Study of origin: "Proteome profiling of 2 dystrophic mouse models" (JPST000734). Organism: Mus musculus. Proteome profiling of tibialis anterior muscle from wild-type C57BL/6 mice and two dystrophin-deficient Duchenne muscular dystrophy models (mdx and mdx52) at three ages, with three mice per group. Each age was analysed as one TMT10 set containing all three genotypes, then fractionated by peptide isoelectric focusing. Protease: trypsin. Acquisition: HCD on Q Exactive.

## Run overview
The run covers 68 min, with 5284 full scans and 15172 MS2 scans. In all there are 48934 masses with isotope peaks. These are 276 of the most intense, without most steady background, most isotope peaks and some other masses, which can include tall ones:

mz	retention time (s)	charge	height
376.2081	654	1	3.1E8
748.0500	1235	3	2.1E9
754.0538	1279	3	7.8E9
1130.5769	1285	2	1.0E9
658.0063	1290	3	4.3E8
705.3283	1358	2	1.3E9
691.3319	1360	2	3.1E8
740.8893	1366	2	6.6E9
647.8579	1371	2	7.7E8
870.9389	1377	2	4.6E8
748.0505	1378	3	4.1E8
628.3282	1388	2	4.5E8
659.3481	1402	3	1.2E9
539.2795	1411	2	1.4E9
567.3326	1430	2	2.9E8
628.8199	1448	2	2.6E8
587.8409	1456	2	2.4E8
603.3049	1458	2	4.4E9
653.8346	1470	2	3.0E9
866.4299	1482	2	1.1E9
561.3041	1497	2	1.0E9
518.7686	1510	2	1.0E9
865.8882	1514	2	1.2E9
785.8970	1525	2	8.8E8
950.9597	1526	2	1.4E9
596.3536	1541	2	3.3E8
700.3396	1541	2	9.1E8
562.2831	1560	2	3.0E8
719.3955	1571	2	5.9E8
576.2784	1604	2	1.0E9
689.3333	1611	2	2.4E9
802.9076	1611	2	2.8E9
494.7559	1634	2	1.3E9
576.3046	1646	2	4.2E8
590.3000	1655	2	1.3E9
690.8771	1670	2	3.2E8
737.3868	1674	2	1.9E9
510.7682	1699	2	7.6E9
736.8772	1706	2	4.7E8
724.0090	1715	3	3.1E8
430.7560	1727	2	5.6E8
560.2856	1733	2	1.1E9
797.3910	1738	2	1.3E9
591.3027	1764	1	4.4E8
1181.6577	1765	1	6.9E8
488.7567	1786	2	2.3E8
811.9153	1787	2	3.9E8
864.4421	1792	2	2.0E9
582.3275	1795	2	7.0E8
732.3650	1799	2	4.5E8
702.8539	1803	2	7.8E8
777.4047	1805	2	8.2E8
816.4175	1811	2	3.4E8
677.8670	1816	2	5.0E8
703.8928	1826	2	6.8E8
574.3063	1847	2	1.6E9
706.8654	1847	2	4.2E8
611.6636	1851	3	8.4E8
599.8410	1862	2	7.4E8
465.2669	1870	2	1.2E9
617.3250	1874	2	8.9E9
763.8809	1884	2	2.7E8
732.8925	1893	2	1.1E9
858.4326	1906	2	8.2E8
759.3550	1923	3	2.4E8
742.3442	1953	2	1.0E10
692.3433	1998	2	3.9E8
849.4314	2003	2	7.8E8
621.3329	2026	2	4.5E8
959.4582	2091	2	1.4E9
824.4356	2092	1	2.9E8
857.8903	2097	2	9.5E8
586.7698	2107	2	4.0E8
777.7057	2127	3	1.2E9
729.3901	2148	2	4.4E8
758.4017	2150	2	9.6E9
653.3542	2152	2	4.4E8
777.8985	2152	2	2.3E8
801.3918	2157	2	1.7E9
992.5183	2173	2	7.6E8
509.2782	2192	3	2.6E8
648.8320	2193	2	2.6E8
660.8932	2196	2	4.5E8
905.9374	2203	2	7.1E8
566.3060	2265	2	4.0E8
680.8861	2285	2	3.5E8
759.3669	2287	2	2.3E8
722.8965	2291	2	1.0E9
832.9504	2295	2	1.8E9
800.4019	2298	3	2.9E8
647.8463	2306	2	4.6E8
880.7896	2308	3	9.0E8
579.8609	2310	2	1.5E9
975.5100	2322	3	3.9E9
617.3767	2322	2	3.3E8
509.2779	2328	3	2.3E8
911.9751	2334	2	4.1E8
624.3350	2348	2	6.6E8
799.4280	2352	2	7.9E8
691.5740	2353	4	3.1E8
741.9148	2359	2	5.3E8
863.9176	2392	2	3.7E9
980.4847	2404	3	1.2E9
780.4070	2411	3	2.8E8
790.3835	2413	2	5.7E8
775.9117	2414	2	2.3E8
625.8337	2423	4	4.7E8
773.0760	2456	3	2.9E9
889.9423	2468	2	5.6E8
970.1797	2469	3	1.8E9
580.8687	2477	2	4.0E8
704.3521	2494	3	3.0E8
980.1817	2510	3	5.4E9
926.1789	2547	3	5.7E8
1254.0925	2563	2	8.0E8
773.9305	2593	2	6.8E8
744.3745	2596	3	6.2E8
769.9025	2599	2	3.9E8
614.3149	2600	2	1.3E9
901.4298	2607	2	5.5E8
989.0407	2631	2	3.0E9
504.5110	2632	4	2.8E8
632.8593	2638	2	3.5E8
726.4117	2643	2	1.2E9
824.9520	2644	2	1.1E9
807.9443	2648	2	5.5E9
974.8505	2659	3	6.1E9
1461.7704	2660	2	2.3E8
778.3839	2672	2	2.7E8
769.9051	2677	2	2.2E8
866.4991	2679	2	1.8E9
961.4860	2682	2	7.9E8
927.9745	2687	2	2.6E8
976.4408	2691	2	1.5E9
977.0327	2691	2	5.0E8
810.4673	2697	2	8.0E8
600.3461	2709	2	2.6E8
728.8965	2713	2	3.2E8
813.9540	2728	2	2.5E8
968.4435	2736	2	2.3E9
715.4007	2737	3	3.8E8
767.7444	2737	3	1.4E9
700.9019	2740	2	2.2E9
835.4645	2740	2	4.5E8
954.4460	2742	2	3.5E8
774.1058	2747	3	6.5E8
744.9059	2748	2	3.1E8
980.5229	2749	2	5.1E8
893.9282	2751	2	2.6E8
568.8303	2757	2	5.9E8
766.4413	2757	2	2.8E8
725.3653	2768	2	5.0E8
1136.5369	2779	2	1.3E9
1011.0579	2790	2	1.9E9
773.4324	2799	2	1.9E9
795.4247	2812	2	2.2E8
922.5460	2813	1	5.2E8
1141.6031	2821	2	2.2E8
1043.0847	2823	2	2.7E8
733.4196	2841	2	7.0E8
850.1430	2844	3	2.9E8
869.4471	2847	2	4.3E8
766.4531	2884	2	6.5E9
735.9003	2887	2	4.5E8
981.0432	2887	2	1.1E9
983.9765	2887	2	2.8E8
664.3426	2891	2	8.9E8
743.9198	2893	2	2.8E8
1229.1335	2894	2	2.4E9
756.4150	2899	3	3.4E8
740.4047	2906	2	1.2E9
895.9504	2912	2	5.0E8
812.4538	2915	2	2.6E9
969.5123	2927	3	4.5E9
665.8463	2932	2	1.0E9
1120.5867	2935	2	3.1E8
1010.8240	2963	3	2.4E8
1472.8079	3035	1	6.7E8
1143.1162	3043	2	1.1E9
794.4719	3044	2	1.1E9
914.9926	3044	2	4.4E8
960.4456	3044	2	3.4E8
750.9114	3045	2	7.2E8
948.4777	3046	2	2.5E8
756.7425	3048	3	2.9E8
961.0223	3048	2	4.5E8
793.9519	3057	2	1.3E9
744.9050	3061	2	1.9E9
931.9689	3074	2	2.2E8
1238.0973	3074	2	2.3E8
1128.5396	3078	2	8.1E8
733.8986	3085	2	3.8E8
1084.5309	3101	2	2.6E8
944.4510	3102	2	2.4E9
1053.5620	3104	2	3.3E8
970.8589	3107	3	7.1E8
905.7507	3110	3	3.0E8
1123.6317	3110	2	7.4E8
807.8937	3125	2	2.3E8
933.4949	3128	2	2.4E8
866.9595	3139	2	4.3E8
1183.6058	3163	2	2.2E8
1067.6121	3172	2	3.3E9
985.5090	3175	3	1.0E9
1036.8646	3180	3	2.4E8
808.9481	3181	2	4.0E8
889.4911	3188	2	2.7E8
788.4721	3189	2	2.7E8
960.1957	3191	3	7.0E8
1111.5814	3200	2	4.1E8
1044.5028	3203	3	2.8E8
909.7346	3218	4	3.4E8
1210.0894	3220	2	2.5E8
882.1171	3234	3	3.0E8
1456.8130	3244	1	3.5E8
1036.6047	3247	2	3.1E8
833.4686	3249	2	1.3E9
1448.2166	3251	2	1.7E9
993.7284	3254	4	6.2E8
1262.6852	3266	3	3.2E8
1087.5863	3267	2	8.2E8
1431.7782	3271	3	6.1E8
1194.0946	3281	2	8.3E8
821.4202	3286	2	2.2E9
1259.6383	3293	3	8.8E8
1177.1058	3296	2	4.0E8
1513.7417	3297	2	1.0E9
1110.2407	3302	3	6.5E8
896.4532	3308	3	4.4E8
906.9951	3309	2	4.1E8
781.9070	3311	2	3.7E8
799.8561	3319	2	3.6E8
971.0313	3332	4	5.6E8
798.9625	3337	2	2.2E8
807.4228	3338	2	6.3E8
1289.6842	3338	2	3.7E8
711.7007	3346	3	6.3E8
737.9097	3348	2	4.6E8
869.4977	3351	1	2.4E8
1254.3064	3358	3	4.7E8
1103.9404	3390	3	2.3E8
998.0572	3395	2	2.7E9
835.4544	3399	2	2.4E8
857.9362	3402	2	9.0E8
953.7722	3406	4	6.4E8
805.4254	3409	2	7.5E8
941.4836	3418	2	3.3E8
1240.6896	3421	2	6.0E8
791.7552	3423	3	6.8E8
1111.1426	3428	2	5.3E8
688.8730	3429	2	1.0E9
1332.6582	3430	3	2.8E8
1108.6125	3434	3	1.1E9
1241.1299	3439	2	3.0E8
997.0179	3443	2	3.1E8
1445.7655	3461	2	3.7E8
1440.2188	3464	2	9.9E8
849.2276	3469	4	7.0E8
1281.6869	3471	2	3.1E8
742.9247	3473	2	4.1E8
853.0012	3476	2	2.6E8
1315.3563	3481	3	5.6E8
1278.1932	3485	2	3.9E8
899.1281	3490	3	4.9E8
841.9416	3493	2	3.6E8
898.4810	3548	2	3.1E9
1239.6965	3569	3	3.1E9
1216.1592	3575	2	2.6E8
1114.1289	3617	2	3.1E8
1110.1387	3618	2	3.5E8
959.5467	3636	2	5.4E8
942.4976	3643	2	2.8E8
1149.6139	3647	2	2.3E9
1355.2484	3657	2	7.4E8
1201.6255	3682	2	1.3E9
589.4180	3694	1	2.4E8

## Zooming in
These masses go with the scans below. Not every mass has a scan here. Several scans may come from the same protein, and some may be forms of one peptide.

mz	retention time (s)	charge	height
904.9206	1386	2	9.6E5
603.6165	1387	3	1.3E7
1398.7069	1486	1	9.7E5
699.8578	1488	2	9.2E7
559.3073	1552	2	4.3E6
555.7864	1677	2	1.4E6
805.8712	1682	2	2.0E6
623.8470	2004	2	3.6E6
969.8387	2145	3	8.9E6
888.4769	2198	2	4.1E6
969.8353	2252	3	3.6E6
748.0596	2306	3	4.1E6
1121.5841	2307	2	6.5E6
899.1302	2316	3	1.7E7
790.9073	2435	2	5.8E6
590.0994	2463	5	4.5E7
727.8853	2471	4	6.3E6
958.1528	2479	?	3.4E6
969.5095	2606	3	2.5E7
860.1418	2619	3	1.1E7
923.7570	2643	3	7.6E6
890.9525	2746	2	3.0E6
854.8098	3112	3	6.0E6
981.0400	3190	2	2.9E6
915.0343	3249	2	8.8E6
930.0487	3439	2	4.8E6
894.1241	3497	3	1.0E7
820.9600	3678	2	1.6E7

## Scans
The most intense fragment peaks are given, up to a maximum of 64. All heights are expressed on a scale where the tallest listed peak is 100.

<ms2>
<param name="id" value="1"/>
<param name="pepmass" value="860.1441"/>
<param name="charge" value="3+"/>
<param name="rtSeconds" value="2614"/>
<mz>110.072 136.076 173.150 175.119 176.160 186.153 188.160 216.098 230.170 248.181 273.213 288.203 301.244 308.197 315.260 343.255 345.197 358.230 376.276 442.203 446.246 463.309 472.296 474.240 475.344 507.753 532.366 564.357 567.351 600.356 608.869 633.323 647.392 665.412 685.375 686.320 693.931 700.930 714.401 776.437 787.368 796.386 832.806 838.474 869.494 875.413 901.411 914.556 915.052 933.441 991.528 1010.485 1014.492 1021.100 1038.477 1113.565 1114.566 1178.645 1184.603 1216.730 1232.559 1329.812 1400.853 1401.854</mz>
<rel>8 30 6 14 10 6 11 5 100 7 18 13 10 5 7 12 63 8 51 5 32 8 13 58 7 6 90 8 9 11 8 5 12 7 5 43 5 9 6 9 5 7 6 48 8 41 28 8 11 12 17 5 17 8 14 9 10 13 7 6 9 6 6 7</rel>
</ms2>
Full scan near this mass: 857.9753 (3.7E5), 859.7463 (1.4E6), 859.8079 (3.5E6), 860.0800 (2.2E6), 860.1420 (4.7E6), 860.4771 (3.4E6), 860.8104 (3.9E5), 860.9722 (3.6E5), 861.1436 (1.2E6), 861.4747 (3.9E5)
Ion assignments: 376.276: y1+ +K(tmt), 475.344: y2+ +V, 532.366: y3+ +G, 647.392: y4+ +D, 776.437: y5+ +E, 567.351: y6++ +K(tmt), 345.197: b1+ +(tmt)-D, 474.240: b2+ +E, 686.320: b4+ +PD, 787.368: b5+ +T, 901.411: b6+ +N, 1014.492: b7+ +L, 1113.565: b8+ +V, 1184.603: b9+ +A, 1216.730: y7-CH4SO+, 1329.812: y8-CH4SO+, 1400.853: y9-CH4SO+, 446.246: a2+, 838.474: precursor-CH4SO+++, 216.098: int(TN), 230.170: cleaved tag, 1114.566: b8+ iso1, 1401.854: y9-CH4SO+ iso1
Call: (tmt)-DEPDTNLVALM(ox)K(tmt)EDGVK(tmt) at M+1 - 0.99

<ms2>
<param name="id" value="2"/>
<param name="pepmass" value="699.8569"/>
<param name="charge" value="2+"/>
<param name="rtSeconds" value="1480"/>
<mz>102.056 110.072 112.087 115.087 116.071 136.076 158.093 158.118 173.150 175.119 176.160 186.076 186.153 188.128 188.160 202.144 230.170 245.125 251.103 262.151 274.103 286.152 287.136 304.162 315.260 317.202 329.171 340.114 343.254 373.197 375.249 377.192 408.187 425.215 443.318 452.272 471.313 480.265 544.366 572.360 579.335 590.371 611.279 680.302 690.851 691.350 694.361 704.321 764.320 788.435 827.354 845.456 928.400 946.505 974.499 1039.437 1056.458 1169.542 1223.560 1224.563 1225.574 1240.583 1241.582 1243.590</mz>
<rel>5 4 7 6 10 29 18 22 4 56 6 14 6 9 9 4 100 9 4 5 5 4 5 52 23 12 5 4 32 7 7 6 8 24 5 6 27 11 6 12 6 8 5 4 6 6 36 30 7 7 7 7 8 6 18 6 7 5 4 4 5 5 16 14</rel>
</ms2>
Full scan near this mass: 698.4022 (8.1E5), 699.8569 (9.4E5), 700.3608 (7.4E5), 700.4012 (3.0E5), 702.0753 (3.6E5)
Ion assignments: 175.119: y1+ +R, 262.151: y2+ +S, 425.215: y3+ +Y, 611.279: y5+ +GE, 827.354: y7+ +ES, 928.400: y8+ +T, 1056.458: y9+ +Q, 343.254: b1+ +(tmt)-L, 471.313: b2+ +Q, 572.360: b3+ +T, 788.435: b5+ +ES, 845.456: b6+ +G, 974.499: b7+ +E, 158.093: y1-NH3+, 245.125: y2-NH3+, 408.187: y3-NH3+, 680.302: y6-H2O+, 1039.437: y9-NH3+, 315.260: a1+, 443.318: a2+, 544.366: a3+, 946.505: a7+, 690.851: precursor-H2O++, 691.350: precursor-NH3++, 251.103: int(YS), 274.103: int(ESG), 102.056: immonium E, 112.087: immonium R-NH3, 136.076: immonium Y, 230.170: cleaved tag
Call: (tmt)-LQTESGEYSR - 0.99

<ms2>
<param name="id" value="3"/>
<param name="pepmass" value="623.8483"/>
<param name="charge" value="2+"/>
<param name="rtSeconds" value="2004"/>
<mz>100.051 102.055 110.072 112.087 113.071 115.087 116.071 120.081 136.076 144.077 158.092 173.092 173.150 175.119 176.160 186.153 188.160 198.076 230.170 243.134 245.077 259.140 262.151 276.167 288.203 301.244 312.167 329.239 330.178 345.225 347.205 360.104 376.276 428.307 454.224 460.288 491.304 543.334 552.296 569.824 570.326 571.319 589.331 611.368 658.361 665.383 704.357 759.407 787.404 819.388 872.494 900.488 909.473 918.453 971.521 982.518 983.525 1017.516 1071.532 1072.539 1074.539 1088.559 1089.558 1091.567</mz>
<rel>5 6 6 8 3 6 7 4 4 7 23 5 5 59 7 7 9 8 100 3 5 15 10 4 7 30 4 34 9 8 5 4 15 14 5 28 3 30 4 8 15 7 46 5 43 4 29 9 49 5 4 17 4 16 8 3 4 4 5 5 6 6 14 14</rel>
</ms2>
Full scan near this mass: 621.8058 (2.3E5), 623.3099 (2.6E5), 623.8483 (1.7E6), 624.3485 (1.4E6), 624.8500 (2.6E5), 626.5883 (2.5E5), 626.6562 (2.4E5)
Ion assignments: 175.119: y1+ +R, 276.167: y2+ +T, 347.205: y3+ +A, 460.288: y4+ +L, 589.331: y5+ +E, 704.357: y6+ +D, 819.388: y7+ +D, 918.453: y8+ +V, 329.239: b1+ +(tmt)-V, 428.307: b2+ +V, 543.334: b3+ +D, 658.361: b4+ +D, 787.404: b5+ +E, 900.488: b6+ +L, 971.521: b7+ +A, 158.092: y1-NH3+, 259.140: y2-NH3+, 330.178: y3-NH3+, 571.319: y5-H2O+, 301.244: a1+, 759.407: a5+, 872.494: a6+, 173.092: int(AT), 243.134: int(EL), 245.077: int(DE), 360.104: int(DDE), 102.055: immonium E, 112.087: immonium R-NH3, 230.170: cleaved tag
Call: (tmt)-VVDDELATR - 0.99

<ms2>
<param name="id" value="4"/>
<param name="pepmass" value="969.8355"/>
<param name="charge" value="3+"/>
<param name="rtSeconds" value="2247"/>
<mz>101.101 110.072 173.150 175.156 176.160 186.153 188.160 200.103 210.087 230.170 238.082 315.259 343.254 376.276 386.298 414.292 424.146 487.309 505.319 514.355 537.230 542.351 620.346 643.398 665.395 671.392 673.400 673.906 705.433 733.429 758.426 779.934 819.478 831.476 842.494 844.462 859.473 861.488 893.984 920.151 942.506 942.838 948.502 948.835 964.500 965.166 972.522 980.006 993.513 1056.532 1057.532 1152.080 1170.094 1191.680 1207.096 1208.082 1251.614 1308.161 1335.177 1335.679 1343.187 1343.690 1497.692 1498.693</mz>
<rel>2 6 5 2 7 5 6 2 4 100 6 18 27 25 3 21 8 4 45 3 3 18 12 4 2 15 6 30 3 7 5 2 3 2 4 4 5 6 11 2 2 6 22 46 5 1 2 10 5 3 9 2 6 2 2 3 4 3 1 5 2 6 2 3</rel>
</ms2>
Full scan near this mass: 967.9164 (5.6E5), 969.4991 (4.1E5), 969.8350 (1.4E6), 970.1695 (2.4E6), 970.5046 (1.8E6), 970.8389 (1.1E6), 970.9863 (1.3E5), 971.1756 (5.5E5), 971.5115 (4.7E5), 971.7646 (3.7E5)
Ion assignments: 376.276: y1+ +K(tmt), 505.319: y2+ +E, 620.346: y3+ +D, 733.429: y4+ +L, 861.488: y5+ +Q, 673.906: y7++ +K(tmt)Q, 779.934: y9++ +N(-nh3)D, 893.984: y11++ +VE, 343.254: b1+ +(tmt)-L, 414.292: b2+ +A, 542.351: b3+ +Q, 671.392: b4+ +E, 758.426: b5+ +S, 859.473: b6+ +T, 487.309: y2-H2O+, 972.522: y6-NH3+, 665.395: y7-NH3++, 942.506: b7-CH4SO+, 1057.532: b8-CH4SO+, 1497.692: b12-CH4SO+, 315.259: a1+, 386.298: a2+, 514.355: a3+, 643.398: a4+, 831.476: a6+, 948.502: precursor-CH4SO+++, 200.103: int(AQ), 230.170: cleaved tag, 948.835: precursor-CH4SO+++ iso1, 1498.693: b12-CH4SO+ iso1
Call: (tmt)-LAQESTM(ox)DVEN(-nh3)DK(tmt)QQLDEK(tmt) - 0.40; or (tmt)-LAQESTM(ox)DVENDK(tmt)Q(-nh3)QLDEK(tmt) - 0.20; or (tmt)-LAQESTM(ox)DVENDK(tmt)QQ(-nh3)LDEK(tmt) - 0.15; or something unlisted - 0.25
Same sequence; the site is what is uncertain.

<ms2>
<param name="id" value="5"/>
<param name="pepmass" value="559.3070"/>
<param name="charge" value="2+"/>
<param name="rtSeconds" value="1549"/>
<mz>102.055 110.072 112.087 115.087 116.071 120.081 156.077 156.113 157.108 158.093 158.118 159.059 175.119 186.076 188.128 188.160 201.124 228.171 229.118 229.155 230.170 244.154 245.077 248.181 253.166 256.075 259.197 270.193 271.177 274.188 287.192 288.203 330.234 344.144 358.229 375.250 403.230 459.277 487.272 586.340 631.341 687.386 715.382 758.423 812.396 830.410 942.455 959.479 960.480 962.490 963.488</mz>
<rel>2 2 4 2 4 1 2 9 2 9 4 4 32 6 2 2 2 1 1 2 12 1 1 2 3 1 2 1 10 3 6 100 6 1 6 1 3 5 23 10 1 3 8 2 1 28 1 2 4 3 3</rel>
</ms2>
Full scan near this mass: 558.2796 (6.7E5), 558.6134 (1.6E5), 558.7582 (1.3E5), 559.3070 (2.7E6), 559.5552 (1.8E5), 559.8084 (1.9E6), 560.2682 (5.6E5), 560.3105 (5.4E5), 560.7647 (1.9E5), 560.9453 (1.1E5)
Ion assignments: 175.119: y1+ +R, 288.203: y2+ +L, 403.230: y3+ +D, 631.341: y5+ +VE, 287.192: b1+ +(tmt)-G, 358.229: b2+ +A, 487.272: b3+ +E, 586.340: b4+ +V, 715.382: b5+ +E, 830.410: b6+ +D, 157.108: y1-H2O+, 158.093: y1-NH3+, 270.193: y2-H2O+, 271.177: y2-NH3+, 812.396: b6-H2O+, 259.197: a1+, 330.234: a2+, 459.277: a3+, 687.386: a5+, 201.124: int(EV-CO), 229.118: int(EV), 245.077: int(ED), 344.144: int(VED), 102.055: immonium E, 112.087: immonium R-NH3, 230.170: cleaved tag
Call: (tmt)-GAEVEDLR - 0.99

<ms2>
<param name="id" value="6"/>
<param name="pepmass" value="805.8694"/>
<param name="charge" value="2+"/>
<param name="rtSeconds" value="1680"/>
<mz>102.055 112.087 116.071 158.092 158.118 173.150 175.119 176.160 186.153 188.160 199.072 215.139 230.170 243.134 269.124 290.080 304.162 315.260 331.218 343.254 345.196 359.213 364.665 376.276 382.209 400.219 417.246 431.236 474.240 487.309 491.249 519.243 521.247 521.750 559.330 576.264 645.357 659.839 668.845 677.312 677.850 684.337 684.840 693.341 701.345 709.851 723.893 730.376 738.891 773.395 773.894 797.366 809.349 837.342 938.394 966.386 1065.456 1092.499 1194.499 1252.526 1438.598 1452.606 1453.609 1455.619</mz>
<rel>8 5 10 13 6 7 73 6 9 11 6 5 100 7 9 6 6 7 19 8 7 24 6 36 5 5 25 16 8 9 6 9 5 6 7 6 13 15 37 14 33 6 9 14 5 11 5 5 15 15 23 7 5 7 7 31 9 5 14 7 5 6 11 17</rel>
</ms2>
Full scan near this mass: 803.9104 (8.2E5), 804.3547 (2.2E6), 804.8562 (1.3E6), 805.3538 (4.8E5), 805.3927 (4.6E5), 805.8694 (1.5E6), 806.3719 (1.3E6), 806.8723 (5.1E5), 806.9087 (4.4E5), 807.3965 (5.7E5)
Ion assignments: 175.119: y1+ +R, 304.162: y2+ +E, 417.246: y3+ +L, 645.357: y5+ +VE, 1092.499: y9+, 1252.526: y10+ +C(cam), 359.213: b1+ +(tmt)-E, 519.243: b2+ +C(cam), 576.264: b3+ +G, 677.312: b4+ +T, 837.342: b5+ +C(cam), 966.386: b6+ +E, 1065.456: b7+ +V, 1194.499: b8+ +E, 158.092: y1-NH3+, 400.219: y3-NH3+, 331.218: a1+, 491.249: a2+, 809.349: a5+, 938.394: a6+, 797.366: precursor-NH3++, 102.055: immonium E, 112.087: immonium R-NH3, 230.170: cleaved tag
Call: (tmt)-EC(cam)GTC(cam)EVELER - 0.99

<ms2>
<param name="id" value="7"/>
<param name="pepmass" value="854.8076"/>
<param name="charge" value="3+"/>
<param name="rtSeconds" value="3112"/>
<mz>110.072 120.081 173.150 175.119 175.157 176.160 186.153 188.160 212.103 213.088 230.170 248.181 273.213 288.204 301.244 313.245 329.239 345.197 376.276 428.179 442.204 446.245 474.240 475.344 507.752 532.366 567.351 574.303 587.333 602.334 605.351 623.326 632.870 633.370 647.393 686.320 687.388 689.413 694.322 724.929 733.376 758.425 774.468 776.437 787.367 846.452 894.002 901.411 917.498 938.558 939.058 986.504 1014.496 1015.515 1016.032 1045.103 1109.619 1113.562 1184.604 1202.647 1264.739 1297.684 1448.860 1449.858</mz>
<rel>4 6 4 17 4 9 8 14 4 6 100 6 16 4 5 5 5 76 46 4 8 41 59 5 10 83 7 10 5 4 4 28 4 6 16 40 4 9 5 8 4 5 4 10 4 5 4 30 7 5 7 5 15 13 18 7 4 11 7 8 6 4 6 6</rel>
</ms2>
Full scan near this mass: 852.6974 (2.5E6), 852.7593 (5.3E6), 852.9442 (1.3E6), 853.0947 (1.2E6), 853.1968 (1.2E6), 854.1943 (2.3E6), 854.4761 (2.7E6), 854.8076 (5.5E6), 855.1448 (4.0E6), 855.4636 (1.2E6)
Ion assignments: 376.276: y1+ +K(tmt), 475.344: y2+ +V, 532.366: y3+ +G, 647.393: y4+ +D, 776.437: y5+ +E, 567.351: y6++ +K(tmt), 1264.739: y7+ +M, 632.870: y7++, 689.413: y8++ +L, 1448.860: y9+ +A, 724.929: y9++, 774.468: y10++ +V, 938.558: y13++ +TNL, 345.197: b1+ +(tmt)-D, 474.240: b2+ +E, 686.320: b4+ +PD, 787.367: b5+ +T, 901.411: b6+ +N, 1014.496: b7+ +L, 1113.562: b8+ +V, 1184.604: b9+ +A, 1297.684: b10+ +L, 758.425: y5-H2O+, 446.245: a2+, 986.504: a7+, 213.088: int(PD), 428.179: int(PDTN), 602.334: int(K(tmt)ED), 733.376: int(MK(tmt)ED), 230.170: cleaved tag, 633.370: y7++ iso1, 939.058: y13++ iso1, 1449.858: y9+ iso1
Call: (tmt)-DEPDTNLVALMK(tmt)EDGVK(tmt) at M+1 - 0.99

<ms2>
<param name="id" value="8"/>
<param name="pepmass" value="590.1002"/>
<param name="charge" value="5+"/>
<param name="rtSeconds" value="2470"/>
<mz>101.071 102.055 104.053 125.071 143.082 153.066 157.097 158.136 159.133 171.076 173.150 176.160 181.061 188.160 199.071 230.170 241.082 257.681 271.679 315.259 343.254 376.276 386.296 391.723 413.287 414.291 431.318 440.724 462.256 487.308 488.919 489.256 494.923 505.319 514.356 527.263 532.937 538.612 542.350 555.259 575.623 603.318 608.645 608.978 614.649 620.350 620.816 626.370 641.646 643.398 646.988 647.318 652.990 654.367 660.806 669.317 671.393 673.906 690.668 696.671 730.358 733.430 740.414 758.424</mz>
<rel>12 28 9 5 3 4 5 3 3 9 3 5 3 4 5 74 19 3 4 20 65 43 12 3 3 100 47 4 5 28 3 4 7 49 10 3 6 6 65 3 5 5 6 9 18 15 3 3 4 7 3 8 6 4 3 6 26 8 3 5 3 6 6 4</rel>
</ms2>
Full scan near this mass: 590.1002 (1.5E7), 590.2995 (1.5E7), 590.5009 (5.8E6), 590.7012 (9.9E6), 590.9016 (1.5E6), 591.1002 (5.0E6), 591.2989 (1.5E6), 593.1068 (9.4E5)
Ion assignments: 376.276: y1+ +K(tmt), 505.319: y2+ +E, 620.350: y3+ +D, 733.430: y4+ +L, 673.906: y7++ +K(tmt)QQ, 538.612: y9+++ +ND(ca), 614.649: y11+++ +VE, 652.990: y12+++ +D, 696.671: y13+++ +M, 730.358: y14+++ +T, 343.254: b1+ +(tmt)-L, 414.291: b2+ +A, 542.350: b3+ +Q, 671.393: b4+ +E, 758.424: b5+ +S, 487.308: y2-H2O+, 603.318: y3-NH3+, 654.367: b4-NH3+, 740.414: b5-H2O+, 315.259: a1+, 386.296: a2+, 514.356: a3+, 643.398: a4+, 101.071: immonium Q, 102.055: immonium E, 104.053: immonium M, 230.170: cleaved tag
Call: (tmt)-LAQESTMDVENDK(tmt)QQLDEK(tmt) and a calcium ion in place of two protons (+37.947 Da), position not fixed by the fragments - 0.90

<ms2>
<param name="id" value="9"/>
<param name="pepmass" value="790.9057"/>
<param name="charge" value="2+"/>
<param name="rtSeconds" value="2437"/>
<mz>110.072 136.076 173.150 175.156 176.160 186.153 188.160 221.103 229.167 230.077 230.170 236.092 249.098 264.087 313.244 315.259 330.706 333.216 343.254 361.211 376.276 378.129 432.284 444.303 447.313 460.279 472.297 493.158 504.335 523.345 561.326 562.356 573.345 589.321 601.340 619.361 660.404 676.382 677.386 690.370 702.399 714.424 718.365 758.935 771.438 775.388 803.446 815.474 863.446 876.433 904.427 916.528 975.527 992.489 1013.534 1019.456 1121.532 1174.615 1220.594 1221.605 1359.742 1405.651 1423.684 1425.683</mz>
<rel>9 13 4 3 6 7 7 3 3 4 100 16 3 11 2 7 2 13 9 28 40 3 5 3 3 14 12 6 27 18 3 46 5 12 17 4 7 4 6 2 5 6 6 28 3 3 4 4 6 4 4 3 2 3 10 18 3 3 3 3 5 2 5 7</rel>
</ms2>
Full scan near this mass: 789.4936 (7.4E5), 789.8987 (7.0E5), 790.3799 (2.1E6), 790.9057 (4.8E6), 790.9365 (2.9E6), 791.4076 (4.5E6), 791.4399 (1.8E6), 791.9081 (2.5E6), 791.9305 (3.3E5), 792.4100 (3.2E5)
Ion assignments: 376.276: y1+ +K(tmt), 562.356: y2+ +W, 677.386: y3+ +D, 863.446: y5+ +GE, 992.489: y6+ +E, 1121.532: y7+ +E, 1220.594: y8+ +V, 361.211: b1+ +(tmt)-M, 460.279: b2+ +V, 589.321: b3+ +E, 718.365: b4+ +E, 775.388: b5+ +G, 904.427: b6+ +E, 1019.456: b7+ +D, 333.216: a1+, 432.284: a2+, 561.326: a3+, 690.370: a4+, 876.433: a6+, 230.170: cleaved tag, 1221.605: y8+ iso1
Call: (tmt)-MVEEGEDWK(tmt) - 0.99

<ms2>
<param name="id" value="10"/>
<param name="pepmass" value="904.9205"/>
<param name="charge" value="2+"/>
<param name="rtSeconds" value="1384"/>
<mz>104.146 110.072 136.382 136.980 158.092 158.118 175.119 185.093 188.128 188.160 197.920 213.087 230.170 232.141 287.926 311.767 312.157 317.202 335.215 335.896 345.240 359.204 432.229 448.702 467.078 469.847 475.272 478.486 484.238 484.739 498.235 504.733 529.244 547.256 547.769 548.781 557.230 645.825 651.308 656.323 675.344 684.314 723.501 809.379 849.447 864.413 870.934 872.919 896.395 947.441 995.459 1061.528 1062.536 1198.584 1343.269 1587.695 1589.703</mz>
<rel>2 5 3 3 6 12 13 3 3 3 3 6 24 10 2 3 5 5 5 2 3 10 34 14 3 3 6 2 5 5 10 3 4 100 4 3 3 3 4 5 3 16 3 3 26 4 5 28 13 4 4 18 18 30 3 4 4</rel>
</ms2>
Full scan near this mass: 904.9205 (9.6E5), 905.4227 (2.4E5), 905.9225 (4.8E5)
Ion assignments: 175.119: y1+ +R, 317.202: b1+ +(tmt)-S, 432.229: b2+ +D, 547.256: b3+ +D, 684.314: b4+ +H, 896.395: b6+ +PD, 448.702: b6++, 995.459: b7+ +V, 498.235: b7++, 547.769: b8++ +V, 158.092: y1-NH3+, 359.204: y3-CH4SO+, 651.308: y5-CH4SO+, 849.447: y7-CH4SO+, 1061.528: y9-CH4SO+, 1198.584: y10-CH4SO+, 529.244: b3-H2O+, 656.323: a4+, 872.919: precursor-CH4SO++, 185.093: int(PD-CO), 213.087: int(PD), 312.157: int(PDV), 110.072: immonium H, 230.170: cleaved tag, 1062.536: y9-CH4SO+ iso1
Call: (tmt)-SDDHPDVVYETM(ox)R - 0.99

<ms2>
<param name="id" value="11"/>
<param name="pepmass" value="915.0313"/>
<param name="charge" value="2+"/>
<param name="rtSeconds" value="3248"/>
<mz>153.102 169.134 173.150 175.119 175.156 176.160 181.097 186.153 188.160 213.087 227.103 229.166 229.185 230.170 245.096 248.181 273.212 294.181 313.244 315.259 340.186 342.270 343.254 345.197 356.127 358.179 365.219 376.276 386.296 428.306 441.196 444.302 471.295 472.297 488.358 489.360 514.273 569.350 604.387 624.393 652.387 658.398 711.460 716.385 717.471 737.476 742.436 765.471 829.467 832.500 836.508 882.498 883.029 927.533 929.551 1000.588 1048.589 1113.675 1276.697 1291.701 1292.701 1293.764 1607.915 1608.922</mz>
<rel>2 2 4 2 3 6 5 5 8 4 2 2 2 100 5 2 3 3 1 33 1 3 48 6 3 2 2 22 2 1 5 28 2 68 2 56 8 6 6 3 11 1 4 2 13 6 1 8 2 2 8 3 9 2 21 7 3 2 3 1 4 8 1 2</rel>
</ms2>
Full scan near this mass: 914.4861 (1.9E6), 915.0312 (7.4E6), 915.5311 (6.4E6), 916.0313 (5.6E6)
Ion assignments: 376.276: y1+ +K(tmt), 489.360: y2+ +L, 604.387: y3+ +D, 717.471: y4+ +L, 832.500: y5+ +D, 929.551: y6+ +P, 1000.588: y7+ +A, 1113.675: y8+ +I, 343.254: b1+ +(tmt)-L, 472.297: b2+ +E, 569.350: b3+ +P, 716.385: b4+ +M(ox), 829.467: b5+ +I, 1293.764: y10-CH4SO+, 652.387: b4-CH4SO+, 765.471: b5-CH4SO+, 836.508: b6-CH4SO+, 882.498: b6-H2O+, 1048.589: b8-CH4SO+, 1276.697: b10-CH4SO+, 315.259: a1+, 444.302: a2+, 883.029: precursor-CH4SO++, 213.087: int(PD), 227.103: int(EP), 245.096: int(PM(ox)), 358.179: int(PM(ox)I), 441.196: int(PDLD), 230.170: cleaved tag
Call: (tmt)-LEPM(ox)IAPDLDLK(tmt) - 0.99

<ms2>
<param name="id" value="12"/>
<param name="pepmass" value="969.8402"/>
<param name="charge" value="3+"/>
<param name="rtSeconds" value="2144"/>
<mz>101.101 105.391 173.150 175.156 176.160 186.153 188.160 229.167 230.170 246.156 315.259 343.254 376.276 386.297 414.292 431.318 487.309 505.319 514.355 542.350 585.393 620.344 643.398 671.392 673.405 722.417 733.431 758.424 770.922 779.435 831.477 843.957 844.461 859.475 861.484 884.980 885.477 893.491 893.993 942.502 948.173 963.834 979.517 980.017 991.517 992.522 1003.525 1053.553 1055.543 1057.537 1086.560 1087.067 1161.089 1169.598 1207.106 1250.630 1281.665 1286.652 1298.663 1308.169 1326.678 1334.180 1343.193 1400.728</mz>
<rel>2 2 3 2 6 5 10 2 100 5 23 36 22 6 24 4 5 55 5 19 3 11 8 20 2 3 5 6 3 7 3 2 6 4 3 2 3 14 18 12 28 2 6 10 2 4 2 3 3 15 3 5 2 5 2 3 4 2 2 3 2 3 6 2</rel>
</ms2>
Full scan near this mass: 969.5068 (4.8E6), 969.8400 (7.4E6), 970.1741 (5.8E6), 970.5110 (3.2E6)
Ion assignments: 376.276: y1+ +K(tmt), 505.319: y2+ +E, 620.344: y3+ +D, 733.431: y4+ +L, 861.484: y5+ +Q, 343.254: b1+ +(tmt)-L, 414.292: b2+ +A, 542.350: b3+ +Q, 671.392: b4+ +E, 758.424: b5+ +S, 859.475: b6+ +T, 487.309: y2-H2O+, 722.417: y8-H2O++, 770.922: y9-H2O++, 884.980: y11-H2O++, 885.477: y11-NH3++, 1057.537: b8-CH4SO+, 315.259: a1+, 386.297: a2+, 514.355: a3+, 643.398: a4+, 831.477: a6+, 963.834: precursor-H2O+++, 230.170: cleaved tag
Call: (tmt)-LAQESTM(ox)DVEN(-nh3)DK(tmt)QQLDEK(tmt) - 0.20; or (tmt)-LAQESTM(ox)DVENDK(tmt)QQ(-nh3)LDEK(tmt) - 0.10; or (tmt)-LAQESTM(ox)DVENDK(tmt)Q(-nh3)QLDEK(tmt) - 0.10; or something unlisted - 0.60
Same sequence; the site is what is uncertain.

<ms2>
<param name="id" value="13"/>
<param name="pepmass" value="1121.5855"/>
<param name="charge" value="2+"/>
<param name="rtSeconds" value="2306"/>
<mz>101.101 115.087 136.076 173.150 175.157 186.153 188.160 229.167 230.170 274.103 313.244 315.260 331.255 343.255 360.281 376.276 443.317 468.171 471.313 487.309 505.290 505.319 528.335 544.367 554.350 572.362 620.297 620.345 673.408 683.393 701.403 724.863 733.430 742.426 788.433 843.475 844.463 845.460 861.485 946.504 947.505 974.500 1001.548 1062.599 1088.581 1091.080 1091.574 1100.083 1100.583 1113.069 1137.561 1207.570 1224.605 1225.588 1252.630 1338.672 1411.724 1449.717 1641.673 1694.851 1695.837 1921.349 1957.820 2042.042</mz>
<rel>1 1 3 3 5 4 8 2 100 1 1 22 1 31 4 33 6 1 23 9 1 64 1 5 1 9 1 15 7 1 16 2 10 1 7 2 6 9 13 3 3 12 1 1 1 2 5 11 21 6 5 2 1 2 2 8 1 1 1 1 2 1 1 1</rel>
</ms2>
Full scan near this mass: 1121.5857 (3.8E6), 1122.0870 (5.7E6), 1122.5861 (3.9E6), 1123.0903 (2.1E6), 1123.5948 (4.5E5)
Compared with scan 2, this peptide measures about 843.46 Da heavier. Recurring here: scan 2's b1+, b2+, b3+, b5+, b6+ and b7+.
Ion assignments: 376.276: y1+ +K(tmt), 505.319: y2+ +E, 620.345: y3+ +D, 733.430: y4+ +L, 343.255: b1+ +(tmt)-L, 471.313: b2+ +Q, 572.362: b3+ +T, 701.403: b4+ +E, 788.433: b5+ +S, 845.460: b6+ +G, 974.500: b7+ +E, 1137.561: b8+ +Y, 1224.605: b9+ +S, 487.309: y2-H2O+, 844.463: y5-H2O+, 1001.548: y6-NH3+, 1088.581: y7-NH3+, 554.350: b3-H2O+, 683.393: b4-H2O+, 1207.570: b9-NH3+, 315.260: a1+, 443.317: a2+, 544.367: a3+, 673.408: a4+, 946.504: a7+, 1113.069: precursor-NH3++, 274.103: int(ESG), 136.076: immonium Y, 230.170: cleaved tag, 947.505: a7+ iso1
Call: (tmt)-LQTESGEYSRQ(deam)LDEK(tmt) - 0.90

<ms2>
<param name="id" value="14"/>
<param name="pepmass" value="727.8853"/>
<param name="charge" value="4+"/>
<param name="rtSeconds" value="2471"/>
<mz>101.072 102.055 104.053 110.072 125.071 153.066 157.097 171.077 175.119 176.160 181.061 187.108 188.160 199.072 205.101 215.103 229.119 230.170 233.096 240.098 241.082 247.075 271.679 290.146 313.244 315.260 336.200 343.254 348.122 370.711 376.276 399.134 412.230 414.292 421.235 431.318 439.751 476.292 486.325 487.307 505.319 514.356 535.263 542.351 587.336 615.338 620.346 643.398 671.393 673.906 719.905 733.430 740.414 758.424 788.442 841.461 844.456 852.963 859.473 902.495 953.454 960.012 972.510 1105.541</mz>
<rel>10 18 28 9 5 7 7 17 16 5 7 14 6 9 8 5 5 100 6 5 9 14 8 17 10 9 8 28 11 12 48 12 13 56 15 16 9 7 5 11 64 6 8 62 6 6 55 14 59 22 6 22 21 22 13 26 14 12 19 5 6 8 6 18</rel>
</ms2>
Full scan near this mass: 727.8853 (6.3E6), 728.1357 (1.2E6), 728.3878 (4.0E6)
Relative to scan 8, this peptide measures about 37.95 Da lighter. The peaks in common include scan 8's b3+, b4+, b5+, y1+, y2+, y3+, y4+ and y7++.
Ion assignments: 376.276: y1+ +K(tmt), 505.319: y2+ +E, 620.346: y3+ +D, 733.430: y4+ +L, 673.906: y7++ +K(tmt)QQ, 788.442: y9++ +ND, 852.963: y10++ +E, 902.495: y11++ +V, 960.012: y12++ +D, 343.254: b1+ +(tmt)-L, 414.292: b2+ +A, 542.351: b3+ +Q, 671.393: b4+ +E, 758.424: b5+ +S, 859.473: b6+ +T, 1105.541: b8+ +MD, 487.307: y2-H2O+, 844.456: y5-NH3+, 740.414: b5-H2O+, 841.461: b6-H2O+, 972.510: b7-H2O+, 315.260: a1+, 514.356: a3+, 643.398: a4+, 187.108: int(DV-CO), 205.101: int(TM-CO), 215.103: int(DV), 229.119: int(VE), 233.096: int(TM), 247.075: int(MD), 348.122: int(TMD), 486.325: int(K(tmt)Q), 587.336: int(NDK(tmt)), 101.072: immonium Q, 102.055: immonium E, 104.053: immonium M, 230.170: cleaved tag
Call: (tmt)-LAQESTMDVENDK(tmt)QQLDEK(tmt) - 0.99

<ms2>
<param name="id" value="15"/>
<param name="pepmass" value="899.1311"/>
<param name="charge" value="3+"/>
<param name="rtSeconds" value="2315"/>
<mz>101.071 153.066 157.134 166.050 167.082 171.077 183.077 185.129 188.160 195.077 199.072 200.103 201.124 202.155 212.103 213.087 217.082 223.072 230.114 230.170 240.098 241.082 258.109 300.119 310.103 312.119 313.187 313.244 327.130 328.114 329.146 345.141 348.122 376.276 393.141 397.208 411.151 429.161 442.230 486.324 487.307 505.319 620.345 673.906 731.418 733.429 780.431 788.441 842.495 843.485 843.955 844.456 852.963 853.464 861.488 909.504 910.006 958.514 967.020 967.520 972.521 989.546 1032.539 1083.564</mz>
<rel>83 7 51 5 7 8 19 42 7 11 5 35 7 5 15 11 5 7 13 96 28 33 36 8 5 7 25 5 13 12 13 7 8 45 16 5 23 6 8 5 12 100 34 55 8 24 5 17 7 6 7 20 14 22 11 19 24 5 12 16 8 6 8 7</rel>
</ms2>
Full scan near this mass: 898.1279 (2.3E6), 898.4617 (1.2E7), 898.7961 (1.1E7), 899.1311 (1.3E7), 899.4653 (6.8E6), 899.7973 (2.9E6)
Compared with scan 14, the neutral mass is about 213.14 Da lighter. Recurring here: that scan's y1+, y2+, y3+, y4+, y7++, y9++ and y10++.
Ion assignments: 376.276: y1+ +K(tmt), 505.319: y2+ +E, 620.345: y3+ +D, 733.429: y4+ +L, 861.488: y5+ +Q, 989.546: y6+ +Q, 673.906: y7++ +K(tmt), 731.418: y8++ +D, 788.441: y9++ +N, 852.963: y10++ +E, 185.129: b2+ +LA, 313.187: b3+ +Q, 442.230: b4+ +E, 487.307: y2-H2O+, 843.485: y5-H2O+, 844.456: y5-NH3+, 972.521: y6-NH3+, 843.955: y10-H2O++, 157.134: a2+, 199.072: int(ES-H2O), 200.103: int(AQ), 217.082: int(ES), 230.114: int(QE-CO), 240.098: int(QE-H2O), 258.109: int(QE), 327.130: int(QES-H2O), 329.146: int(AQE), 345.141: int(QES), 486.324: int(K(tmt)Q), 101.071: immonium Q, 230.170: cleaved tag, 853.464: y10++ iso1
Call: LAQESTM(ox)DVENDK(tmt)QQLDEK(tmt) - 0.90

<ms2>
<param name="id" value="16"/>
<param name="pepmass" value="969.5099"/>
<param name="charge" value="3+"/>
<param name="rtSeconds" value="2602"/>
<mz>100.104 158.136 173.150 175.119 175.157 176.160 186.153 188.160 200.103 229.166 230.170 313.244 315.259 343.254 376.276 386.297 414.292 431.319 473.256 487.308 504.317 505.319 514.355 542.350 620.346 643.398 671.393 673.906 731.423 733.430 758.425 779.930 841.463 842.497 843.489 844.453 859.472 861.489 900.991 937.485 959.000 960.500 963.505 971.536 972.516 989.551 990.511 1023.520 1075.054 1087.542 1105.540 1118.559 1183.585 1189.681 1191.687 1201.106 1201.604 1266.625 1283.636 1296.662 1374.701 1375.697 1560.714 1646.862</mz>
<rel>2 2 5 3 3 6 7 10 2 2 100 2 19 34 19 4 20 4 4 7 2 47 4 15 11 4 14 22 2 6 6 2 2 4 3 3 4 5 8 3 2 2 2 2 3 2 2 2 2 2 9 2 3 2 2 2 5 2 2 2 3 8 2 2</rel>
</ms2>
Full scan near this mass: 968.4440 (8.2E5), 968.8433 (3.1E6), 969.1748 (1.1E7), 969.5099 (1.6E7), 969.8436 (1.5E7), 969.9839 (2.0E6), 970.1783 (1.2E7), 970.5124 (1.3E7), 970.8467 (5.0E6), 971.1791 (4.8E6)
Compared with scan 15, this peptide measures about 211.14 Da heavier. Shared peaks include scan 15's y1+, y2+, y3+, y4+, y5+, y6+, y7++ and y8++.
Ion assignments: 376.276: y1+ +K(tmt), 505.319: y2+ +E, 620.346: y3+ +D, 733.430: y4+ +L, 861.489: y5+ +Q, 989.551: y6+ +Q, 673.906: y7++ +K(tmt), 731.423: y8++ +D, 1075.054: y14++, 1118.559: y15++ +S, 343.254: b1+ +(tmt)-L, 414.292: b2+ +A, 542.350: b3+ +Q, 671.393: b4+ +E, 758.425: b5+ +S, 859.472: b6+ +T, 1560.714: b12+, 1023.520: b14++ +K(tmt)Q, 1087.542: b15++ +Q, 1201.604: b17++ +LD, 487.308: y2-H2O+, 971.536: y6-H2O+, 972.516: y6-NH3+, 779.930: y9-NH3++, 841.463: b6-H2O+, 315.259: a1+, 386.297: a2+, 514.355: a3+, 643.398: a4+, 963.505: precursor-H2O+++, 200.103: int(AQ), 230.170: cleaved tag
Call: (tmt)-LAQESTM(ox)D(-h2o)VENDK(tmt)QQLDEK(tmt) - 0.60; or (tmt)-LAQESTM(ox)DVEND(-h2o)K(tmt)QQLDEK(tmt) - 0.15; or (tmt)-LAQESTM(ox)DVE(-h2o)NDK(tmt)QQLDEK(tmt) - 0.05; or something unlisted - 0.20
Same sequence; the site is what is uncertain.

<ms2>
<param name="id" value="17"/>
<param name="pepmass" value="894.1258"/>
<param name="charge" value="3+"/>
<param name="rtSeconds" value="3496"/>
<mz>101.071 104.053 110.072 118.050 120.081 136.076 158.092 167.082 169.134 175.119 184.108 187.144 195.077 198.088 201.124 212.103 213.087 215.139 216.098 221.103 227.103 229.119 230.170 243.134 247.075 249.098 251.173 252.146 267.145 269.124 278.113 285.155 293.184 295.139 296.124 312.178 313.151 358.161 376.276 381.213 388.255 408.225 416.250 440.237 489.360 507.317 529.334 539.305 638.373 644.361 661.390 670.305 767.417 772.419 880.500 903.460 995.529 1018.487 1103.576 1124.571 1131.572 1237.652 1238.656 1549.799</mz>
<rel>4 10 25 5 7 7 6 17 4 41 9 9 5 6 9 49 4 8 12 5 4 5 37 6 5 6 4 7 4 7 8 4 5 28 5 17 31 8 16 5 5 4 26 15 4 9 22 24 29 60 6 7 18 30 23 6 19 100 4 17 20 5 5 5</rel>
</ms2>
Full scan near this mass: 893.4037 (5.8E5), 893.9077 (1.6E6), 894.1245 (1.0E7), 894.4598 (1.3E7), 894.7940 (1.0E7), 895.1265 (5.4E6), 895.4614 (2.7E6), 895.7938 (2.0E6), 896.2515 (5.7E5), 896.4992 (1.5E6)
Ion assignments: 175.119: y1+ +R, 312.178: y2+ +H, 440.237: y3+ +Q, 539.305: y4+ +V, 638.373: y5+ +V, 767.417: y6+ +E, 880.500: y7+ +L, 995.529: y8+ +D, 1124.571: y9+ +E, 1237.652: y10+ +L, 1549.799: y13+ +PNT, 416.250: b1+ +(tmt)-W, 529.334: b2+ +L, 644.361: b3+ +D, 772.419: b4+ +Q, 903.460: b5+ +M, 1018.487: b6+ +D, 1131.572: b7+ +I, 158.092: y1-NH3+, 388.255: a1+, 1103.576: a7+, 184.108: int(PN-CO), 187.144: int(TL-CO), 198.088: int(NT-H2O), 201.124: int(LD-CO), 212.103: int(PN), 215.139: int(TL), 216.098: int(NT), 229.119: int(LD), 243.134: int(LE), 247.075: int(MD), 295.139: int(PNT-H2O), 313.151: int(PNT), 358.161: int(LED), 670.305: int(PNTLED), 101.071: immonium Q, 104.053: immonium M, 110.072: immonium H, 230.170: cleaved tag, 1238.656: y10+ iso1
Call: (tmt)-WLDQMDIPNTLEDLEVVQHR - 0.99

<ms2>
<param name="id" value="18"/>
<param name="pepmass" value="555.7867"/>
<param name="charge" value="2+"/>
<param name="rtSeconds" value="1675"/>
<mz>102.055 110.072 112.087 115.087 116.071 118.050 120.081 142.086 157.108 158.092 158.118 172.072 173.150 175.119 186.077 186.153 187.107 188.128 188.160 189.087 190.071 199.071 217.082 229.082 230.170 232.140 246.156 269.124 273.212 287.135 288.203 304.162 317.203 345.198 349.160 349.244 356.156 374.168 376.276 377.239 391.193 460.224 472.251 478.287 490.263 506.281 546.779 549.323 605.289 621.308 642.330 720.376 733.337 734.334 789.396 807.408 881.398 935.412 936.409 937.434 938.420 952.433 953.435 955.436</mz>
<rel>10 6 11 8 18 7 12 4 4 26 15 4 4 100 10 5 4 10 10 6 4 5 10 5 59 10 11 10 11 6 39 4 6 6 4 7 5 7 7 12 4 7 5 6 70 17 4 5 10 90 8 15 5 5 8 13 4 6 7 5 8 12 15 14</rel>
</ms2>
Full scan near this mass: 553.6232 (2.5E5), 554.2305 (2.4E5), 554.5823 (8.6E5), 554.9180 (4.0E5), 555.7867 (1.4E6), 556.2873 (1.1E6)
Ion assignments: 175.119: y1+ +R, 304.162: y2+ +E, 391.193: y3+ +S, 490.263: y4+ +V, 605.289: y5+ +D, 734.334: y6+ +E, 377.239: b1+ +(tmt)-F, 506.281: b2+ +E, 621.308: b3+ +D, 720.376: b4+ +V, 807.408: b5+ +S, 157.108: y1-H2O+, 158.092: y1-NH3+, 287.135: y2-NH3+, 374.168: y3-NH3+, 472.251: y4-H2O+, 789.396: b5-H2O+, 349.244: a1+, 478.287: a2+, 546.779: precursor-H2O++, 187.107: int(VS), 189.087: int(SE-CO), 199.071: int(SE-H2O), 217.082: int(SE), 102.055: immonium E, 112.087: immonium R-NH3, 120.081: immonium F, 230.170: cleaved tag
Call: (tmt)-FEDVSER - 0.99

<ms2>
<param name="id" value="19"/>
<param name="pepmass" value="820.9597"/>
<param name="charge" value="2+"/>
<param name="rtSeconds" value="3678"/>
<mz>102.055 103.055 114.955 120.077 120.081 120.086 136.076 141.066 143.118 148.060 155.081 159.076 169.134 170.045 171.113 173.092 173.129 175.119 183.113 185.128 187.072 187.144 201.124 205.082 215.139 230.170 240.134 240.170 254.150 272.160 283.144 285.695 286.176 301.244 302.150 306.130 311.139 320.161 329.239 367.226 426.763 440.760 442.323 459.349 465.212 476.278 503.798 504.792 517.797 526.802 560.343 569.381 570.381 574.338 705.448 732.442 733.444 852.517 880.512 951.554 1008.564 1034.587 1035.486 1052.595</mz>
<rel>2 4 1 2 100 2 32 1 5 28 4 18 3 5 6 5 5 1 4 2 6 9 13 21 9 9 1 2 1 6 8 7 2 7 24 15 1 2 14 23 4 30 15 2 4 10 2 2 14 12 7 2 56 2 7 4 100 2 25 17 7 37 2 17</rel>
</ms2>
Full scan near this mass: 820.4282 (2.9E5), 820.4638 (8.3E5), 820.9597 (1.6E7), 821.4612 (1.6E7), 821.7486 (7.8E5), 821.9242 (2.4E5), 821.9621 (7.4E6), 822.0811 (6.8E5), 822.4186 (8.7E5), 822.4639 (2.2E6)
Ion assignments: 148.060: y1+ +E, 205.082: y2+ +G, 306.130: y3+ +T, 329.239: b1+ +(tmt)-V, 442.323: b2+ +I, 570.381: b3+ +Q, 733.444: b4+ +Y, 880.512: b5+ +F, 951.554: b6+ +A, 1052.595: b7+ +T, 187.072: y2-H2O+, 1034.587: b7-H2O+, 301.244: a1+, 705.448: a4+, 852.517: a5+, 141.066: int(TG-H2O), 143.118: int(AV-CO), 155.081: int(AT-H2O), 159.076: int(TG), 171.113: int(AV), 173.092: int(AT), 173.129: int(VT-CO), 183.113: int(VT-H2O), 185.128: int(IA), 187.144: int(TI-CO), 201.124: int(VT), 215.139: int(TI), 254.150: int(AVT-H2O), 272.160: int(AVT), 283.144: int(YF-CO), 286.176: int(ATI), 302.150: int(FAT-H2O), 311.139: int(YF), 320.161: int(FAT), 102.055: immonium E, 120.081: immonium F, 136.076: immonium Y, 230.170: cleaved tag
Call: (tmt)-VIQYFATIAVTGE - 0.99

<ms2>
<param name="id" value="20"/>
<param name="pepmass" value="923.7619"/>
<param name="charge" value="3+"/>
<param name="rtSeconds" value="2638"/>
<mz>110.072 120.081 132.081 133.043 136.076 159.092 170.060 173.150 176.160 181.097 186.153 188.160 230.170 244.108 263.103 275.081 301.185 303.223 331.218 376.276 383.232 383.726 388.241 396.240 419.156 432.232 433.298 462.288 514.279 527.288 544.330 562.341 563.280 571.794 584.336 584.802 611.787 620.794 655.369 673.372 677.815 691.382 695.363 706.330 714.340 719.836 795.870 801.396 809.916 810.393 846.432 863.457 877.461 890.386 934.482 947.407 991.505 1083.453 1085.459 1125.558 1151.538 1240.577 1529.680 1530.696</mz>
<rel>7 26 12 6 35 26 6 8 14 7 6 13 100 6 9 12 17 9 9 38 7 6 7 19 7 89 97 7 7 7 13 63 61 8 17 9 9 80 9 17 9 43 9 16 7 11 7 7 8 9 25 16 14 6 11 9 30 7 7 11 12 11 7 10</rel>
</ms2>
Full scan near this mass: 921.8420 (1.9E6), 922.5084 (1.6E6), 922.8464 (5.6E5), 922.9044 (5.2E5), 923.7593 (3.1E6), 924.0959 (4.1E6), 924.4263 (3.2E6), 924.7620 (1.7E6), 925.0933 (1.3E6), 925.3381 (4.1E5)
Ion assignments: 376.276: y1+ +K(tmt), 433.298: y2+ +G, 562.341: y3+ +E, 691.382: y4+ +E, 877.461: y5+ +W, 934.482: y6+ +G, 991.505: y7+ +G, 1151.538: y8+ +C(cam), 1529.680: y12+, 331.218: b1+ +(tmt)-T, 388.241: b2+ +G, 301.185: b4++ +GR, 863.457: b6+ +FD, 432.232: b6++, 1125.558: b8+ +FD, 563.280: b8++, 1240.577: b9+ +D, 620.794: b9++, 677.815: b11++ +GG, 544.330: y3-H2O+, 673.372: y4-H2O+, 584.336: b4-NH3+, 846.432: b6-NH3+, 611.787: b9-H2O++, 303.223: a1+, 244.108: int(GW), 263.103: int(FD), 275.081: int(C(cam)GG), 120.081: immonium F, 133.043: immonium C(cam), 136.076: immonium Y, 159.092: immonium W, 230.170: cleaved tag, 1530.696: y12+ iso1
Call: (tmt)-TGGRFDFDDGGTYC(cam)GGWEEGK(tmt) - 0.99

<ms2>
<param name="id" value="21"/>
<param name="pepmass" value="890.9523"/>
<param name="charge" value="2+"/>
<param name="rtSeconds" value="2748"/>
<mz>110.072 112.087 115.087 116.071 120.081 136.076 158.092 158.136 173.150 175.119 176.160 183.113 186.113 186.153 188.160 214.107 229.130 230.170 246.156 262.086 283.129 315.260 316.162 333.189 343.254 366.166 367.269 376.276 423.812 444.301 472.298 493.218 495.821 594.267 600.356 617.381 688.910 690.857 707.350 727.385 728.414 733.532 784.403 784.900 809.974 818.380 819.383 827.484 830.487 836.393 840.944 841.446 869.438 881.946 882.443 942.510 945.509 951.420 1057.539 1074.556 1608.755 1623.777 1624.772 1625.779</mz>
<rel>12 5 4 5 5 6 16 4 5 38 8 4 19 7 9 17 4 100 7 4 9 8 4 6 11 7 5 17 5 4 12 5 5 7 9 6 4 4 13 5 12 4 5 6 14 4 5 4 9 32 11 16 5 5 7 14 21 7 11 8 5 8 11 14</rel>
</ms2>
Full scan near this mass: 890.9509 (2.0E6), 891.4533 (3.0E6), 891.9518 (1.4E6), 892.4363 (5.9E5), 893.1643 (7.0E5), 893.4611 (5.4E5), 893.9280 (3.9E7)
Ion assignments: 175.119: y1+ +R, 246.156: y2+ +A, 333.189: y3+ +S, 493.218: y4+ +C(cam), 594.267: y5+ +T, 707.350: y6+ +L, 836.393: y7+ +E, 951.420: y8+ +D, 343.254: b1+ +(tmt)-L, 830.487: b5+, 945.509: b6+ +D, 1074.556: b7+ +E, 158.092: y1-NH3+, 229.130: y2-NH3+, 316.162: y3-NH3+, 818.380: y7-H2O+, 315.260: a1+, 881.946: precursor-H2O++, 882.443: precursor-NH3++, 112.087: immonium R-NH3, 230.170: cleaved tag
Call: (tmt)-LSTAK(succ)DELTC(cam)SAR - 0.85; or something unlisted - 0.15

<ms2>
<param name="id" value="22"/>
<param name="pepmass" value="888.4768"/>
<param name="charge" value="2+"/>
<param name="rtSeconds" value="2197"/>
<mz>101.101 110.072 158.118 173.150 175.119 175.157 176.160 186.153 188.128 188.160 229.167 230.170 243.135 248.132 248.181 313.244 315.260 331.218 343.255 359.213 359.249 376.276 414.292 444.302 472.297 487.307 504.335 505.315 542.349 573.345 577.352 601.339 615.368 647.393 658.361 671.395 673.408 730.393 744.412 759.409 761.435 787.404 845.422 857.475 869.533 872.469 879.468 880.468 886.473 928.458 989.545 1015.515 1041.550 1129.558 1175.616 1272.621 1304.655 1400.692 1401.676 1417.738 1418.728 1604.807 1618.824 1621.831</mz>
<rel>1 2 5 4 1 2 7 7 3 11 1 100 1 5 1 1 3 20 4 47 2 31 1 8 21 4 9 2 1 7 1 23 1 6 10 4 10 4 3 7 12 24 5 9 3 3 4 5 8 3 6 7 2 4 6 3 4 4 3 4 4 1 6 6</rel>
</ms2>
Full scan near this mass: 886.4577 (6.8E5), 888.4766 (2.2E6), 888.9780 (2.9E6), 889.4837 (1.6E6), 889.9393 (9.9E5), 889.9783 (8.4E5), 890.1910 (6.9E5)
Ion assignments: 376.276: y1+ +K(tmt), 504.335: y2+ +Q, 647.393: y3+ +E(me), 761.435: y4+ +N, 989.545: y6+ +VE, 1175.616: y8+ +GE, 1304.655: y9+ +E, 1417.738: y10+ +L, 359.213: b1+ +(tmt)-E, 472.297: b2+ +L, 601.339: b3+ +E, 658.361: b4+ +G, 787.404: b5+ +E, 886.473: b6+ +V, 1015.515: b7+ +E, 1129.558: b8+ +N, 1272.621: b9+ +E(me), 359.249: y1-NH3+, 487.307: y2-NH3+, 744.412: y4-NH3+, 872.469: y5-H2O+, 331.218: a1+, 444.302: a2+, 573.345: a3+, 759.409: a5+, 879.468: precursor-H2O++, 243.135: int(LE), 230.170: cleaved tag
Call: (tmt)-ELEGEVENE(me)QK(tmt) - 0.90

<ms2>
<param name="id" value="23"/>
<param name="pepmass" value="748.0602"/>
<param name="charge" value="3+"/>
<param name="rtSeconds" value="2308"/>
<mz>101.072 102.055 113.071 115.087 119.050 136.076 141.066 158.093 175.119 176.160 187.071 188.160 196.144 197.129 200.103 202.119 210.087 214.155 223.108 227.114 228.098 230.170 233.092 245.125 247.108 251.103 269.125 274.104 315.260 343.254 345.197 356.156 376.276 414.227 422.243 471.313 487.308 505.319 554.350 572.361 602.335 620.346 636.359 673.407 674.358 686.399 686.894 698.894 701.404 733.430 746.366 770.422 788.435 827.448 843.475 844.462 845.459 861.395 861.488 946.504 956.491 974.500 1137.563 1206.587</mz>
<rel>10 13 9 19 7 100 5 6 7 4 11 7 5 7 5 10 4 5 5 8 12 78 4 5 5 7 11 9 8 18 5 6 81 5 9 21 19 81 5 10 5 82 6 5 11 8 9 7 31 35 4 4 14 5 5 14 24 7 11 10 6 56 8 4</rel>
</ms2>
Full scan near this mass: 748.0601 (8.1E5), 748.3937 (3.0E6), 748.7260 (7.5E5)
Ion assignments: 376.276: y1+ +K(tmt), 505.319: y2+ +E, 620.346: y3+ +D, 733.430: y4+ +L, 861.488: y5+ +Q, 343.254: b1+ +(tmt)-L, 471.313: b2+ +Q, 572.361: b3+ +T, 701.404: b4+ +E, 788.435: b5+ +S, 845.459: b6+ +G, 974.500: b7+ +E, 1137.563: b8+ +Y, 487.308: y2-H2O+, 602.335: y3-H2O+, 843.475: y5-H2O+, 844.462: y5-NH3+, 422.243: y5-H2O++, 554.350: b3-H2O+, 770.422: b5-H2O+, 827.448: b6-H2O+, 956.491: b7-H2O+, 1206.587: b9-H2O+, 746.366: b11-NH3++, 315.260: a1+, 673.407: a4+, 946.504: a7+, 187.071: int(GE), 223.108: int(YS-CO), 233.092: int(YS-H2O), 251.103: int(YS), 274.104: int(ESG), 101.072: immonium Q, 102.055: immonium E, 136.076: immonium Y, 230.170: cleaved tag
Call: (tmt)-LQTESGEYSRQLDEK(tmt) at M+1 - 0.85; or something unlisted - 0.15

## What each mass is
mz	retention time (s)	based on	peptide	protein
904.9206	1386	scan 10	(tmt)-SDDHPDVVYETM(ox)R	Appl1
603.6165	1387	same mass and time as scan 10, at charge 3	(tmt)-SDDHPDVVYETM(ox)R	Appl1
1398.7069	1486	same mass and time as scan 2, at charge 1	(tmt)-LQTESGEYSR	Myh1
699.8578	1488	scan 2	(tmt)-LQTESGEYSR	Myh1
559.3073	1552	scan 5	(tmt)-GAEVEDLR	Kif1c
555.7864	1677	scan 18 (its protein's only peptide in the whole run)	(tmt)-FEDVSER	Gss (rests on one peptide)
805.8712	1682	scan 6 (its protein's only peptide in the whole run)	(tmt)-EC(cam)GTC(cam)EVELER	Uaca (rests on one peptide)
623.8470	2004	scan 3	(tmt)-VVDDELATR	Pdhx
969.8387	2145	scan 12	(tmt)-LAQESTM(ox)DVEN(-nh3)DK(tmt)QQLDEK(tmt) (only a guess)	Myh1, if the peptide is right
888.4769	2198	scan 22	(tmt)-ELEGEVENE(me)QK(tmt)	Myh1 (or a close relative)
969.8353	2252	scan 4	(tmt)-LAQESTM(ox)DVEN(-nh3)DK(tmt)QQLDEK(tmt) (only a guess)	Myh1, if the peptide is right
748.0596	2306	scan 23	(tmt)-LQTESGEYSRQLDEK(tmt) at M+1	Myh1
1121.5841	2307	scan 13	(tmt)-LQTESGEYSRQ(deam)LDEK(tmt)	Myh1
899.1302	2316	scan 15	LAQESTM(ox)DVENDK(tmt)QQLDEK(tmt)	Myh1
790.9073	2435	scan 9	(tmt)-MVEEGEDWK(tmt)	Pdhx
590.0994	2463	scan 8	(tmt)-LAQESTMDVENDK(tmt)QQLDEK(tmt), carrying a calcium ion in place of two protons (+37.947 Da) at an undetermined site	Myh1
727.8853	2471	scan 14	(tmt)-LAQESTMDVENDK(tmt)QQLDEK(tmt)	Myh1
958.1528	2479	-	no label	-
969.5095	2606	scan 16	(tmt)-LAQESTM(ox)D(-h2o)VENDK(tmt)QQLDEK(tmt) (site uncertain)	Myh1
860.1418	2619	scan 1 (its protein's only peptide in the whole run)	(tmt)-DEPDTNLVALM(ox)K(tmt)EDGVK(tmt) at M+1	Ahsa1 (rests on one peptide)
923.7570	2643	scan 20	(tmt)-TGGRFDFDDGGTYC(cam)GGWEEGK(tmt)	Jph1
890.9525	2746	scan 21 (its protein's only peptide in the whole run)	(tmt)-LSTAK(succ)DELTC(cam)SAR	Speg (rests on one peptide)
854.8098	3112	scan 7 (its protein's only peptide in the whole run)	(tmt)-DEPDTNLVALMK(tmt)EDGVK(tmt) at M+1	Ahsa1 (rests on one peptide)
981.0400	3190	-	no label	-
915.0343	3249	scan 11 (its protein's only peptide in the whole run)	(tmt)-LEPM(ox)IAPDLDLK(tmt)	Sec23ip (rests on one peptide)
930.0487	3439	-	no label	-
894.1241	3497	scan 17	(tmt)-WLDQMDIPNTLEDLEVVQHR	Sptb
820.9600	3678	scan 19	(tmt)-VIQYFATIAVTGE	Myh1

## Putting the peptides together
- Scans 2, 8, 13, 14, 15, 16, 19, 22 and 23: 5 peptides of Myosin-1 (Myh1, Q5SX40). These scans cover residues 192-204, 1068-1086, 1287-1301 and 1828-1838 of its 1942 residues. 1 of the peptides could also come from a close relative. Scans 4 and 12 may belong here too.
- Scans 3 and 9: 2 peptides of Pyruvate dehydrogenase protein X component, mitochondrial (Pdhx, Q8BKZ9). These scans cover residues 131-139 and 477-485 of its 501 residues.